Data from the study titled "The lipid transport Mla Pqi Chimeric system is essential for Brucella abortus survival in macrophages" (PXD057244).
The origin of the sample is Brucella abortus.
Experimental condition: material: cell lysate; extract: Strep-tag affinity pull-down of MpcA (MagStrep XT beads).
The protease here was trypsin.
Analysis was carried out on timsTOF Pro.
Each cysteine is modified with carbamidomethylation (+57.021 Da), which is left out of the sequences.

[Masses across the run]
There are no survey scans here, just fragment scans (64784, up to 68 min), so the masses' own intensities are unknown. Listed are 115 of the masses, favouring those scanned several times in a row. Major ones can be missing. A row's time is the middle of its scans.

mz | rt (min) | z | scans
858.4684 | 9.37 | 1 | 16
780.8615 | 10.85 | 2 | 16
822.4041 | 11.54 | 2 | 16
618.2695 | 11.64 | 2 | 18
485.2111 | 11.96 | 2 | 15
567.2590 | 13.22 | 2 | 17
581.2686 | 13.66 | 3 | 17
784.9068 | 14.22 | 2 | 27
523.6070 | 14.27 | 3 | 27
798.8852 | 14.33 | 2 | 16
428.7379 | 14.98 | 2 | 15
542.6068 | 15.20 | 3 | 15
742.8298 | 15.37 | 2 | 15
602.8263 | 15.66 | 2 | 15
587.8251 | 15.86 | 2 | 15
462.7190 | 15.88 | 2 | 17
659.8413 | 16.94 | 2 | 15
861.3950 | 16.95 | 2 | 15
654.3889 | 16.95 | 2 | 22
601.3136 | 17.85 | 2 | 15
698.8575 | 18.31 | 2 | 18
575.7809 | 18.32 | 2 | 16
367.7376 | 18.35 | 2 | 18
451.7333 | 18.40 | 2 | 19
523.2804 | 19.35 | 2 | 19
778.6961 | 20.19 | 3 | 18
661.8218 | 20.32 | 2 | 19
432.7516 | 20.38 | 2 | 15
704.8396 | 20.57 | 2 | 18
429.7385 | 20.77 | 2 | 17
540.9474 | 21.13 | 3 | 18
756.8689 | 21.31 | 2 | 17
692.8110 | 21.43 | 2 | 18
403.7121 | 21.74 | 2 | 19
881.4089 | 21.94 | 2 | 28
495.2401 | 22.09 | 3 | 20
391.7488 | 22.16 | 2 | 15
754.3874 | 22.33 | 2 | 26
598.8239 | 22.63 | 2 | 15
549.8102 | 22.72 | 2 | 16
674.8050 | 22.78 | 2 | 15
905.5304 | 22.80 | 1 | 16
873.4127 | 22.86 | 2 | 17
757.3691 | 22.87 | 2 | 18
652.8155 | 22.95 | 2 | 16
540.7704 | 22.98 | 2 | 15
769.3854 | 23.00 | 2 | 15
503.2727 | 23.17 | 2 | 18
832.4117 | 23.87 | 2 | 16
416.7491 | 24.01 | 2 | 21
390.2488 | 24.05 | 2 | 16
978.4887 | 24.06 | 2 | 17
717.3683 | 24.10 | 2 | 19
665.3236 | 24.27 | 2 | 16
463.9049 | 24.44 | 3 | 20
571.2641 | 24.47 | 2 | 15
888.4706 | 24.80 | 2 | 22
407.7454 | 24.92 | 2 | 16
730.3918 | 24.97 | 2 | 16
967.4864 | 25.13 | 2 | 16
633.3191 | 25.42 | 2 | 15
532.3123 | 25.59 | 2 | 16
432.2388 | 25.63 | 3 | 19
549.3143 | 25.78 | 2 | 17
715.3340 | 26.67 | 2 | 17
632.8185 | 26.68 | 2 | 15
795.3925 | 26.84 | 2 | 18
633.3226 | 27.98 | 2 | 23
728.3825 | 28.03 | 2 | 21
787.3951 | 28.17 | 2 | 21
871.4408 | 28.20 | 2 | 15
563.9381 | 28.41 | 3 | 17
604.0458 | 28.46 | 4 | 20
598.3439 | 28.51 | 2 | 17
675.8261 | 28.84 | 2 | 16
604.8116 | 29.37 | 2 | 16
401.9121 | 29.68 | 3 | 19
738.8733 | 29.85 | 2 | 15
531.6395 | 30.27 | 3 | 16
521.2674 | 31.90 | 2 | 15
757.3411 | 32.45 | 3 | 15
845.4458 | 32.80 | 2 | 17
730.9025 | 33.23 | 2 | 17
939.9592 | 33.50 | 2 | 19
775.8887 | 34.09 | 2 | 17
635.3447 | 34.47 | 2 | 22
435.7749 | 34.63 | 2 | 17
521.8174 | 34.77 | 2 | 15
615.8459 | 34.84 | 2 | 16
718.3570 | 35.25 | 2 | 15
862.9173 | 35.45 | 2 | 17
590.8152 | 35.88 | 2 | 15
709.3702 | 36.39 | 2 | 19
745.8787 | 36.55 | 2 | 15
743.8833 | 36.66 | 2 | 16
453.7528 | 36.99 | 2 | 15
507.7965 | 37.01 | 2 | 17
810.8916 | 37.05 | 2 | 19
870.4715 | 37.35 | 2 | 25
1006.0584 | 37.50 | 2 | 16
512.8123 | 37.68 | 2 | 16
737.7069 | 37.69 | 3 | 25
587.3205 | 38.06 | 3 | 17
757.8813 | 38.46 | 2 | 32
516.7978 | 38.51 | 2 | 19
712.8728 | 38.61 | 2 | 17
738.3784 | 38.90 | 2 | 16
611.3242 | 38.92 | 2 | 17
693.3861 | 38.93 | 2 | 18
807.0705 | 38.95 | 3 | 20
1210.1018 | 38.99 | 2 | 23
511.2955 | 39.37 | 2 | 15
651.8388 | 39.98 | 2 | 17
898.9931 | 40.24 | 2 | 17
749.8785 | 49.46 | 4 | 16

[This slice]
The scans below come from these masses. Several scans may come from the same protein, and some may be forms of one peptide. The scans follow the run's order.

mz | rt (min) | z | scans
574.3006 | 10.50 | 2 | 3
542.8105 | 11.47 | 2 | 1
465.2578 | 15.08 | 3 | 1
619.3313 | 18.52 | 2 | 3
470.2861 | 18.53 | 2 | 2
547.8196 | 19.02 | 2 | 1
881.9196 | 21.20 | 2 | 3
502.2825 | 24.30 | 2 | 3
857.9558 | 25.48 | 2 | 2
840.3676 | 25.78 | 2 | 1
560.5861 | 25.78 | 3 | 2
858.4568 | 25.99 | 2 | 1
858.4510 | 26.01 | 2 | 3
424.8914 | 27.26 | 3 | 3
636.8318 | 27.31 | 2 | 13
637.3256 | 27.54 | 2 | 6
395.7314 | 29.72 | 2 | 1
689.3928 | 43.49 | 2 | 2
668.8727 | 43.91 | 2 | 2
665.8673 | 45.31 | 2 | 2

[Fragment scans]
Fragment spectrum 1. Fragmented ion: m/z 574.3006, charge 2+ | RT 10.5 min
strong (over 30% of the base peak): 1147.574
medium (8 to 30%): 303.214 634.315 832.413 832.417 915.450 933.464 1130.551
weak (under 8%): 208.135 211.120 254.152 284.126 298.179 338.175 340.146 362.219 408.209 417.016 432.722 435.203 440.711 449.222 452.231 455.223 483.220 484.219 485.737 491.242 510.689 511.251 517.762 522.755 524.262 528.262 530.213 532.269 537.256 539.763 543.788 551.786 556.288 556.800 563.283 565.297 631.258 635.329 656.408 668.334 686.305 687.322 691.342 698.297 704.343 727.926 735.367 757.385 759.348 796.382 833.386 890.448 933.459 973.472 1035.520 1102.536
Ion assignments:
303.214  y(2)
634.315  y(5)
735.367  y(6)
832.417  y(7)
933.464  y(8)
517.762  y(9)^2
973.472  b(9)
915.450  y(8)-18
298.179  b(3)-18
565.297  prec-18^2
530.213  internal-PTTDD
Call: LTTPTTDDKR (confident, 99%)
From: Tryptophan synthase alpha chain (trpA, Q57AF2)

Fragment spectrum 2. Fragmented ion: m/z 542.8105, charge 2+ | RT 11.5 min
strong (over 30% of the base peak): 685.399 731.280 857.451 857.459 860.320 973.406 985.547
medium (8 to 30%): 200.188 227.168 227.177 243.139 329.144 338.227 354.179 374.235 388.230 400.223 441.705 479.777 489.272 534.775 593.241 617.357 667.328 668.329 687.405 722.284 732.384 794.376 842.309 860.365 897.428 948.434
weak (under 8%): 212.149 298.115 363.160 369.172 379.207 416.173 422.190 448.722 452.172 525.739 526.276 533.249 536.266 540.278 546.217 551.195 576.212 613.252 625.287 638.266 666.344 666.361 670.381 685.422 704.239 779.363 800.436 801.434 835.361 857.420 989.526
Ion assignments:
489.272  y(5)
685.399  y(7)
800.436  y(8)
857.451  y(9)
985.547  y(10)
400.223  b(4)
Call: VKGDPVAAATR (confident, 99%)
From: Tryptophan synthase alpha chain (trpA, Q57AF2)

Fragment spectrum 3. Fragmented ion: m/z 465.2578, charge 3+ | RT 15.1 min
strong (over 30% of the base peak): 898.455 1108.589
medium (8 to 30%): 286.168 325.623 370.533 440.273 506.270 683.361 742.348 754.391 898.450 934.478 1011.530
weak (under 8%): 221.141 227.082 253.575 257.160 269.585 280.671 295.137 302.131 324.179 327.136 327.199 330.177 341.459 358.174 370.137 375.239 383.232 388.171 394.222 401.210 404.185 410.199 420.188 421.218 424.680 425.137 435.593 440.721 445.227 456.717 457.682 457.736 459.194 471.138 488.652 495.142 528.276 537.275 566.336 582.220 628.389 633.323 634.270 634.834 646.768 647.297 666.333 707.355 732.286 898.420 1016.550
Ion assignments:
440.273  y(3)
683.361  y(5)
754.391  y(6)
421.218  y(7)^2
898.450  y(8)
1011.530  y(9)
506.270  y(9)^2
1108.589  y(10)
383.232  b(4)
666.333  y(5)-17
440.721  y(8)-18^2
537.275  b(11)-18^2
Call: TALPLGSAQDHKR (confident, 99%)
From: Phosphoribosylamine--glycine ligase (purD, Q57EV1)

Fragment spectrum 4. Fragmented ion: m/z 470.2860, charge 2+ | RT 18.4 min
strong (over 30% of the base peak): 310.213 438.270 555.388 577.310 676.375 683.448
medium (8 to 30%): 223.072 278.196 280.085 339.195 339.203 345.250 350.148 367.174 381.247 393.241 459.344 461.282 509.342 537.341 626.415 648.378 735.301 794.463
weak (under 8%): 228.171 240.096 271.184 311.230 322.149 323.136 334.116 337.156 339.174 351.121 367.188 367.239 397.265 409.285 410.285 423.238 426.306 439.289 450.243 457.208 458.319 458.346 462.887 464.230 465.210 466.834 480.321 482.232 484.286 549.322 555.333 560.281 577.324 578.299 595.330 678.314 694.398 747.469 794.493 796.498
Ion assignments:
345.250  y(3)
555.388  y(5)
278.196  y(5)^2
626.415  y(6)
683.448  y(7)
482.232  b(5)
595.330  b(6)
694.398  b(7)
228.171  y(2)-18
794.463  y(8)-17
240.096  b(2)-17
367.174  b(4)-18
464.230  b(5)-18
465.210  b(5)-17
577.310  b(6)-18
578.299  b(6)-17
676.375  b(7)-18
461.282  prec-18^2
310.213  internal-PIV
339.203  internal-GAPI
381.247  internal-APIV
409.285  internal-PIVV
Call: QQGAPIVVK (confident, 99%)
From: Phosphoribosylamine--glycine ligase (purD, Q57EV1)

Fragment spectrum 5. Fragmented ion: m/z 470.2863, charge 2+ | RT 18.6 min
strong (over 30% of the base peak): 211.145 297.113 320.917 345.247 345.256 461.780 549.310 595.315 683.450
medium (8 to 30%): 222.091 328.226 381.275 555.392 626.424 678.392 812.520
Same precursor as scan 4 and at about the same time. Recurring here: that scan's y(3), y(5), y(6) and y(7).
Ion assignments:
345.247  y(3)
555.392  y(5)
626.424  y(6)
683.450  y(7)
595.315  b(6)
328.226  y(3)-17
461.780  prec-17^2
211.145  internal-PI
Call: QQGAPIVVK (confident, 99%)
From: Phosphoribosylamine--glycine ligase (purD, Q57EV1)

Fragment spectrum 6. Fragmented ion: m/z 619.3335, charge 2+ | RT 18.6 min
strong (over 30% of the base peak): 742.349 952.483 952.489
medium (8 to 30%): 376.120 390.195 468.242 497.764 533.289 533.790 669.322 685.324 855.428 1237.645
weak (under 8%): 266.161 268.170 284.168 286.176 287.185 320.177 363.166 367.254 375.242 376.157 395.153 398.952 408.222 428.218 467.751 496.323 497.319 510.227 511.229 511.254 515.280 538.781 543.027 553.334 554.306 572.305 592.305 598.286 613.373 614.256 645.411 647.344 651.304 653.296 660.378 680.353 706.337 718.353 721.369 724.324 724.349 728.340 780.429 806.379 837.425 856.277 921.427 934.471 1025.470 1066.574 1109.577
Against scan 3, this peptide measures about 156.10 Da lighter. Shifted by that mass, divided by the ion's charge: scan 3's y(3) to 284.168 (y(2) here), y(6) to 598.286 (y(5) here), y(8) to 742.349 (y(7) here), y(9) to 855.428 (y(8) here), y(9)^2 to 428.218 (y(8)^2 here).
Ion assignments:
284.168  y(2)
598.286  y(5)
685.324  y(6)
742.349  y(7)
855.428  y(8)
428.218  y(8)^2
952.483  y(9)
533.289  y(10)^2
286.176  b(3)
553.334  b(6)
266.161  y(2)-18
510.227  y(4)-17
363.166  y(7)-17^2
837.425  y(8)-18
934.471  y(9)-18
268.170  b(3)-18
1237.645  prec
Call: TALPLGSAQDHK (confident, 99%)
From: Phosphoribosylamine--glycine ligase (purD, Q57EV1)

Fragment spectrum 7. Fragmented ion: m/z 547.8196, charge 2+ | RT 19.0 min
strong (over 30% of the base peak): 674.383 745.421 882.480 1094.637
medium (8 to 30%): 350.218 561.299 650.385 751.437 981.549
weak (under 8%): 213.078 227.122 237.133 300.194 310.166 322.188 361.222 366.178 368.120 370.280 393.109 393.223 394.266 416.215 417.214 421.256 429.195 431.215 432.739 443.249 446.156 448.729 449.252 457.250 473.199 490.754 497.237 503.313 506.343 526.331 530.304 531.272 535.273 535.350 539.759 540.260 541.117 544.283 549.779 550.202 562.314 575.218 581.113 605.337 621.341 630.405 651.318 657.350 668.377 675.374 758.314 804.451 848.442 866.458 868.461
Ion assignments:
361.222  y(3)
561.299  y(5)
674.383  y(6)
745.421  y(7)
882.480  y(8)
981.549  y(9)
350.218  b(3)
421.256  b(4)
432.739  y(8)-18^2
1094.637  prec
237.133  internal-VH
322.188  internal-HAL
393.223  internal-HALA
Call: LVHALAESVR (confident, 99%)
From: Tryptophan synthase alpha chain (trpA, Q57AF2)

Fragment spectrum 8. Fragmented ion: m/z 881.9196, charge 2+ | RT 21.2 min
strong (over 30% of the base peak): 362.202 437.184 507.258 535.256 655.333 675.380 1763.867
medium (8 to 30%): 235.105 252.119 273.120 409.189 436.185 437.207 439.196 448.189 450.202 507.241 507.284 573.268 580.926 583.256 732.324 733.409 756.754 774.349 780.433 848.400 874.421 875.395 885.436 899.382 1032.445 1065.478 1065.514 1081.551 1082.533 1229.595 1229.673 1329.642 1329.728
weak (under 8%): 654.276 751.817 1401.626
Ion assignments: none made
Call: no peptide assigned

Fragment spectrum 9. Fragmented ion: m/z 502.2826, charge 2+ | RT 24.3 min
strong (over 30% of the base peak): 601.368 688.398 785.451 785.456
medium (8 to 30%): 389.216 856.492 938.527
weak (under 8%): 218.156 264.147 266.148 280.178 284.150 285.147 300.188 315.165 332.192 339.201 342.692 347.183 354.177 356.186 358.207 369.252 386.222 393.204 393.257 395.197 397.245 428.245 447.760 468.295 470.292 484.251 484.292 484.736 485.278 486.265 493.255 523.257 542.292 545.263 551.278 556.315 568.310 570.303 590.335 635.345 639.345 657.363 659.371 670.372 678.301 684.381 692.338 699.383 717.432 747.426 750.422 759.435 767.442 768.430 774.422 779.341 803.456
Ion assignments:
332.192  y(3)
389.216  y(4)
601.368  y(6)
688.398  y(7)
785.451  y(8)
856.492  y(9)
315.165  y(3)-17
485.278  y(5)-17
767.442  y(8)-18
768.430  y(8)-17
484.251  b(5)-18
397.245  internal-PSVI
568.310  internal-PSVIGN
Call: FAPSVIGNAK (confident, 99%)
From: DUF2125 domain-containing protein (BruAb1_1965, Q57AR5)

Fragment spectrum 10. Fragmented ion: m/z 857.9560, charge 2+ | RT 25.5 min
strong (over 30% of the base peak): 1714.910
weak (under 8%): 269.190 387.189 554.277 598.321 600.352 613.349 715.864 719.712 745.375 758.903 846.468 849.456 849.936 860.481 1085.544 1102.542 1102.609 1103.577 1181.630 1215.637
Ion assignments:
1102.542  y(11)
1215.637  y(12)
387.189  b(4)
613.349  b(6)
600.352  y(6)-17
1085.544  y(11)-17
849.456  prec-17^2
1714.910  prec
Call: LSGELLDAANNRGSAVK (tentative, 60%)
From: Small ribosomal subunit protein uS7 (rpsG, Q57CQ4), if the peptide is right

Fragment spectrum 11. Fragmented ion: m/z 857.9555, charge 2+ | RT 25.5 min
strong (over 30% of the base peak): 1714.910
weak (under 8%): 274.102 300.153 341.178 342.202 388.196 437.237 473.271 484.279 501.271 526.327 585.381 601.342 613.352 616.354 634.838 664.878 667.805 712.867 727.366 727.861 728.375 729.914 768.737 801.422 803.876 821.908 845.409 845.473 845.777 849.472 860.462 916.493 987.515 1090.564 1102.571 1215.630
Ion assignments:
845.473  y(8)
916.493  y(9)
987.515  y(10)
1102.571  y(11)
1215.630  y(12)
664.878  y(13)^2
801.422  y(16)^2
613.352  b(6)
728.375  b(7)
1714.910  prec
Call: LSGELLDAANNRGSAVK (fairly confident, 90%)
From: Small ribosomal subunit protein uS7 (rpsG, Q57CQ4)

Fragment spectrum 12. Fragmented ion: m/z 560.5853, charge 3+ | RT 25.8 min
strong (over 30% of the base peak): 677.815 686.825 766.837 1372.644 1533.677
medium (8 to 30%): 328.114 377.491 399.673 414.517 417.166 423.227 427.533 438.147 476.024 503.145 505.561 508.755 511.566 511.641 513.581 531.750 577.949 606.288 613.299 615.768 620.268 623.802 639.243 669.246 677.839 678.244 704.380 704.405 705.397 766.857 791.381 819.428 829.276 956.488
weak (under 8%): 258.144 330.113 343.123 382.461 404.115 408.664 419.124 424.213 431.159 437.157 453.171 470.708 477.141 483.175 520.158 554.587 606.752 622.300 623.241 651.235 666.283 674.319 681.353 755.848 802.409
Ion assignments:
423.227  y(3)
704.405  y(6)
819.428  y(7)
956.488  y(8)
622.300  y(11)^2
1372.644  y(12)
686.825  y(12)^2
766.837  y(13)^2
511.566  y(13)^3
437.157  b(3)
431.159  b(7)^2
258.144  y(2)-18
802.409  y(7)-17
613.299  y(11)-18^2
677.815  y(12)-18^2
620.268  b(11)-18^2
554.587  prec-18^3
417.166  internal-EETG
419.124  internal-CEE
Call: FCEETGHDPALFEK (confident, 99%)
From: DUF3572 domain-containing protein (BruAb2_0612, Q578B1)

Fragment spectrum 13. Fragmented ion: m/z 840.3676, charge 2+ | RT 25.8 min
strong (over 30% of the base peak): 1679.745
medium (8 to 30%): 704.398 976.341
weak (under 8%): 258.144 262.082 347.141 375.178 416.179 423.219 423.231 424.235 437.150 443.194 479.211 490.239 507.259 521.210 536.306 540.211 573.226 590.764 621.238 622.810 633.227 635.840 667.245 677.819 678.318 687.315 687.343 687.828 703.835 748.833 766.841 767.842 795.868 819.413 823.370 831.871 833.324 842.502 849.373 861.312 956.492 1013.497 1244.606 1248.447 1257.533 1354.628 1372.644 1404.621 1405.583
The same neutral mass as scan 12, at another charge and at about the same time. Shared peaks include scan 12's b(3), y(3), y(6), y(7), y(8), y(12) and y(13)^2.
Ion assignments:
423.219  y(3)
536.306  y(4)
704.398  y(6)
819.413  y(7)
956.492  y(8)
1013.497  y(9)
507.259  y(9)^2
1372.644  y(12)
766.841  y(13)^2
437.150  b(3)
667.245  b(5)
861.312  b(7)
976.341  b(8)
1257.533  b(11)
258.144  y(2)-18
1354.628  y(12)-18
677.819  y(12)-18^2
678.318  y(12)-17^2
833.324  a(7)
831.871  prec-17^2
1679.745  prec
Call: FCEETGHDPALFEK (fairly confident, 90%)
From: DUF3572 domain-containing protein (BruAb2_0612, Q578B1)

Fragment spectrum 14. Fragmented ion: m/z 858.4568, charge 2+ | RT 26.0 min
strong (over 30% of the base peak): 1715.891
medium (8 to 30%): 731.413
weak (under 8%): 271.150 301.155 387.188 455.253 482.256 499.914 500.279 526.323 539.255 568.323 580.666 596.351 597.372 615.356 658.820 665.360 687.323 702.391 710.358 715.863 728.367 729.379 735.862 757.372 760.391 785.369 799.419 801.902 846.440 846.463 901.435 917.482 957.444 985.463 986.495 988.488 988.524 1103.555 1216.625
Against scan 11, the neutral mass is about 1.00 Da heavier. Moved by the same mass: that scan's y(9) to 917.482, y(10) to 988.524, y(11) to 1103.555, y(12) to 1216.625.
Ion assignments:
731.413  y(7)
846.440  y(8)
917.482  y(9)
988.524  y(10)
1103.555  y(11)
1216.625  y(12)
665.360  y(13)^2
801.902  y(16)^2
387.188  b(4)
500.279  b(5)
799.419  b(8)
735.862  b(15)^2
482.256  b(5)-18
1715.891  prec
Call: LSGELLDAAN(+0.98)NRGSAVK (confident, 98%)
From: Small ribosomal subunit protein uS7 (rpsG, Q57CQ4)

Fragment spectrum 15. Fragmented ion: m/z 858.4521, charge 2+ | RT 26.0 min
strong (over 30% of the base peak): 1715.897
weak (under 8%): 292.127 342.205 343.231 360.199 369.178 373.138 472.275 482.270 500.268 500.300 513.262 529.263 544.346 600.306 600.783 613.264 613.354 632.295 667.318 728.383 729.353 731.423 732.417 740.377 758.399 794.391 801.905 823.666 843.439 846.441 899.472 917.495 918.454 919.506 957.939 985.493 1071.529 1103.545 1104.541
The same precursor as scan 14 and at about the same time. Recurring here: that scan's b(5), y(7), y(8), y(9), y(11) and y(16)^2.
Ion assignments:
731.423  y(7)
846.441  y(8)
917.495  y(9)
1103.545  y(11)
758.399  y(15)^2
801.905  y(16)^2
500.268  b(5)
613.354  b(6)
728.383  b(7)
985.493  b(10)
899.472  y(9)-18
600.306  y(12)-17^2
369.178  b(4)-18
482.270  b(5)-18
472.275  a(5)
1715.897  prec
342.205  internal-LLD
373.138  internal-DAAN(+0.98)
Call: LSGELLDAAN(+0.98)NRGSAVK (fairly confident, 95%)
From: Small ribosomal subunit protein uS7 (rpsG, Q57CQ4)

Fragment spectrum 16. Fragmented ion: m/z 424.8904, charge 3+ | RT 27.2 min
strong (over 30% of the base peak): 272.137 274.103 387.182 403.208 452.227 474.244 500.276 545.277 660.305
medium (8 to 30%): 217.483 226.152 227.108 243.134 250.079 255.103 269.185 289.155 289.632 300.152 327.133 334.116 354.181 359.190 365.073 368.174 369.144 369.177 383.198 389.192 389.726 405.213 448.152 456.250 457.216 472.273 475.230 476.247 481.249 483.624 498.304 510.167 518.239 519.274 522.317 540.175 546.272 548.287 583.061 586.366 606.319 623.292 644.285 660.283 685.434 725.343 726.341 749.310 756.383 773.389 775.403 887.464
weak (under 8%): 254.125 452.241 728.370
Relative to scan 11, this peptide measures about 442.25 Da lighter. Shared peaks include scan 11's b(7). Shifted by that mass: that scan's y(9) to 474.244 (y(4) here), y(10) to 545.277 (y(5) here), y(12) to 773.389 (y(7) here).
Ion assignments:
403.208  y(3)
474.244  y(4)
545.277  y(5)
660.305  y(6)
773.389  y(7)
387.182  b(4)
500.276  b(5)
728.370  b(7)
272.137  y(2)-17
457.216  y(4)-17
369.177  b(4)-18
359.190  a(4)
472.273  a(5)
274.103  internal-SGE
300.152  internal-GEL
Call: LSGELLDAANNR (confident, 99%)
From: Small ribosomal subunit protein uS7 (rpsG, Q57CQ4)

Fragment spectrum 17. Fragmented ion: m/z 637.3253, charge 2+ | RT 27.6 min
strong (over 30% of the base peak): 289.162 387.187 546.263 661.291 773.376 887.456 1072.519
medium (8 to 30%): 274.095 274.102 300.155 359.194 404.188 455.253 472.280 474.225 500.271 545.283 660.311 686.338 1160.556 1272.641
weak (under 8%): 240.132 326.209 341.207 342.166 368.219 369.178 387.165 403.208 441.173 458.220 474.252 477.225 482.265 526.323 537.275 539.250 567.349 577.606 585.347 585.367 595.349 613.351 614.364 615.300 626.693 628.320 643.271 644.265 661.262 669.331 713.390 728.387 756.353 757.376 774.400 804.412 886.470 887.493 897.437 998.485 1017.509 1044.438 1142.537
Relative to scan 16, the neutral mass is about 0.99 Da heavier. Shared peaks include scan 16's b(4), b(5) and b(7). Shifted by that mass: that scan's y(3) to 404.188, y(5) to 546.263, y(6) to 661.291.
Ion assignments:
289.162  y(2)
404.188  y(3)
546.263  y(5)
661.291  y(6)
887.456  y(8)
1160.556  y(11)
387.187  b(4)
500.271  b(5)
613.351  b(6)
728.387  b(7)
387.165  y(3)-17
644.265  y(6)-17
998.485  y(9)-18
1142.537  y(11)-18
240.132  b(3)-18
369.178  b(4)-18
482.265  b(5)-18
595.349  b(6)-18
359.194  a(4)
472.280  a(5)
628.320  prec-18^2
274.102  internal-SGE
300.155  internal-GEL
Call: LSGELLDAAN(+0.98)NR (fairly confident, 95%)
From: Small ribosomal subunit protein uS7 (rpsG, Q57CQ4)

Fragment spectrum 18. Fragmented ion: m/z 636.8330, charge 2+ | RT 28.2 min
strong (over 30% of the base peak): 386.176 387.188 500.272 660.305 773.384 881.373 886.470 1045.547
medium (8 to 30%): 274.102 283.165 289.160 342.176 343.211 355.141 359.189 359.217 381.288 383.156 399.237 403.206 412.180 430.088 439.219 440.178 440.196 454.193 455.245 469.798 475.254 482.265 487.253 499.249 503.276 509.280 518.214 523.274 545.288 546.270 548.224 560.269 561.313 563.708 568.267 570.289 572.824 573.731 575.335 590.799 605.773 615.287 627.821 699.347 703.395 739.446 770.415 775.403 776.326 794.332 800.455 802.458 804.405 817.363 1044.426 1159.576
The same neutral mass as scan 16, in a different charge state. Shared peaks include scan 16's b(4), b(5), y(3), y(5), y(6) and y(7).
Ion assignments:
289.160  y(2)
403.206  y(3)
545.288  y(5)
660.305  y(6)
773.384  y(7)
886.470  y(8)
1159.576  y(11)
387.188  b(4)
500.272  b(5)
386.176  y(3)-17
499.249  y(9)-18^2
482.265  b(5)-18
627.821  prec-18^2
274.102  internal-SGE
Call: LSGELLDAANNR (confident, 99%)
From: Small ribosomal subunit protein uS7 (rpsG, Q57CQ4)

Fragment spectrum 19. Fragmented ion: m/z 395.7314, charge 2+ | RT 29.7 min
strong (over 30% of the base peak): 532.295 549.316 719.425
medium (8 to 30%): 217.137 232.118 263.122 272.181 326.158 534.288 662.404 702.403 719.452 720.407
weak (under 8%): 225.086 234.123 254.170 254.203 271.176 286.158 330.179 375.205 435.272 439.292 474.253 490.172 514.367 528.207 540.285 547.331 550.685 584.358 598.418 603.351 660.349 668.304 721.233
Ion assignments:
435.272  y(3)
549.316  y(4)
662.404  y(5)
719.425  y(6)
271.176  y(2)-17
532.295  y(4)-17
702.403  y(6)-17
375.205  internal-INF
Call: AGINFIR (confident, 98%)
From: Tryptophan synthase alpha chain (trpA, Q57AF2)

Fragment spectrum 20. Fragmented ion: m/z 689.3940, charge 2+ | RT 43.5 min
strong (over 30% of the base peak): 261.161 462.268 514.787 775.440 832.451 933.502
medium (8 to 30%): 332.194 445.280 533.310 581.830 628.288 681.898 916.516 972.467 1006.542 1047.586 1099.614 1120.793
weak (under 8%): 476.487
Ion assignments:
462.268  y(4)
533.310  y(5)
775.440  y(7)
832.451  y(8)
933.502  y(9)
261.161  b(2)
332.194  b(3)
445.280  b(4)
916.516  b(9)
514.787  y(10)-18^2
1099.614  y(11)-18
Call: FLALTGIEASSIR (confident, 99%)
From: DUF3572 domain-containing protein (BruAb2_0612, Q578B1)

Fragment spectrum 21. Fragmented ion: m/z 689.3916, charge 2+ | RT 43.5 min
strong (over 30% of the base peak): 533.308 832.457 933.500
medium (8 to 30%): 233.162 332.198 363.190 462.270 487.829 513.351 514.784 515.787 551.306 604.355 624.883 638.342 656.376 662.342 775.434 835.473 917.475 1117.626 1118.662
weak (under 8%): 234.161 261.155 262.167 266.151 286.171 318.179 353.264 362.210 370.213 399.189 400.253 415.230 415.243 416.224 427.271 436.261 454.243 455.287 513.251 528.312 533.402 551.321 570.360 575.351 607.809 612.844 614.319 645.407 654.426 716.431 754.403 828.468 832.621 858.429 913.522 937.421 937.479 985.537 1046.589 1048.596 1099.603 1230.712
Same precursor as scan 20 and at about the same time. Shared peaks include that scan's b(3), y(4), y(5), y(7), y(8) and y(9).
Ion assignments:
462.270  y(4)
533.308  y(5)
662.342  y(6)
775.434  y(7)
832.457  y(8)
933.500  y(9)
1046.589  y(10)
1117.626  y(11)
1230.712  y(12)
332.198  b(3)
716.431  b(7)
1099.603  y(11)-18
427.271  b(4)-18
985.537  b(10)-18
233.162  a(2)
Call: FLALTGIEASSIR (confident, 99%)
From: DUF3572 domain-containing protein (BruAb2_0612, Q578B1)

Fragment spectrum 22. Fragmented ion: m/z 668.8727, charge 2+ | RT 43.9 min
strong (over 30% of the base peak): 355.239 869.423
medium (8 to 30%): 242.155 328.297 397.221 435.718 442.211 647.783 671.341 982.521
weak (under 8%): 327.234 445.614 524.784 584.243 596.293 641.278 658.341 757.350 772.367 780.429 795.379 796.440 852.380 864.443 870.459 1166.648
Ion assignments:
397.221  y(3)
658.341  y(5)
772.367  y(7)
869.423  y(8)
982.521  y(9)
1166.648  y(11)
242.155  b(3)
355.239  b(4)
Call: AVALLPGGFNQHL (confident, 99%)
From: DUF3572 domain-containing protein (BruAb2_0612, Q578B1)

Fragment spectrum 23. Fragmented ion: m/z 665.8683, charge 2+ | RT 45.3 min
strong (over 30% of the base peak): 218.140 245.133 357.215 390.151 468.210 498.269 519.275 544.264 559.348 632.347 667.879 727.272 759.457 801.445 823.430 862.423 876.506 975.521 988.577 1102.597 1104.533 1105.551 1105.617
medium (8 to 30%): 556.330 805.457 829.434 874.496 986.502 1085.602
Ion assignments: none made
Call: no reliable match

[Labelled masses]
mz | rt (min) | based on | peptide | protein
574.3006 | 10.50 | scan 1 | LTTPTTDDKR | trpA
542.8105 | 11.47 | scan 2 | VKGDPVAAATR | trpA
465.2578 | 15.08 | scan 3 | TALPLGSAQDHKR | purD
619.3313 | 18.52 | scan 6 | TALPLGSAQDHK | purD
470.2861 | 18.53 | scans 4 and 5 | QQGAPIVVK | purD
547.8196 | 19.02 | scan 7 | LVHALAESVR | trpA
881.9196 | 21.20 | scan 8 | unlabelled | -
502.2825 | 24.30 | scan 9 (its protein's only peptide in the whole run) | FAPSVIGNAK | DUF2125 domain-containing protein (Q57AR5) (rests on one peptide)
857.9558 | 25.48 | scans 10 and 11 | LSGELLDAANNRGSAVK | rpsG
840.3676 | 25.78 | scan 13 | FCEETGHDPALFEK | DUF3572 domain-containing protein (Q578B1)
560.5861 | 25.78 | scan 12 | FCEETGHDPALFEK | DUF3572 domain-containing protein (Q578B1)
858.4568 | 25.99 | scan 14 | LSGELLDAAN(+0.98)NRGSAVK | rpsG
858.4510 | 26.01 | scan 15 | LSGELLDAAN(+0.98)NRGSAVK | rpsG
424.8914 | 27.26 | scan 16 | LSGELLDAANNR | rpsG
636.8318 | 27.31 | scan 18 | LSGELLDAANNR | rpsG
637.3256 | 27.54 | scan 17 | LSGELLDAAN(+0.98)NR | rpsG
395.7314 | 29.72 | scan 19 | AGINFIR | trpA
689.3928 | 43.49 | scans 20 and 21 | FLALTGIEASSIR | DUF3572 domain-containing protein (Q578B1)
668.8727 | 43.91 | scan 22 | AVALLPGGFNQHL | DUF3572 domain-containing protein (Q578B1)
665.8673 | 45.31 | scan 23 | unlabelled | -

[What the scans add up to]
- Scans 1, 2, 7 and 19: 4 peptides of Tryptophan synthase alpha chain (trpA, Q57AF2). These scans cover residues 147-163 and 251-271 of its 279 residues.
- Scans 3, 4, 5 and 6: 3 peptides of Phosphoribosylamine--glycine ligase (purD, Q57EV1). These scans cover residues 135-143 and 202-214 of its 427 residues.
- Scans 11, 14, 15, 16, 17 and 18: 2 peptides of Small ribosomal subunit protein uS7 (rpsG, Q57CQ4). These scans cover residues 120-136 of its 156 residues. Scan 10 may belong here too.
- Scans 12, 13, 20, 21 and 22: 3 peptides of DUF3572 domain-containing protein (BruAb2_0612, Q578B1). These scans cover residues 57-69 and 95-121 of its 121 residues.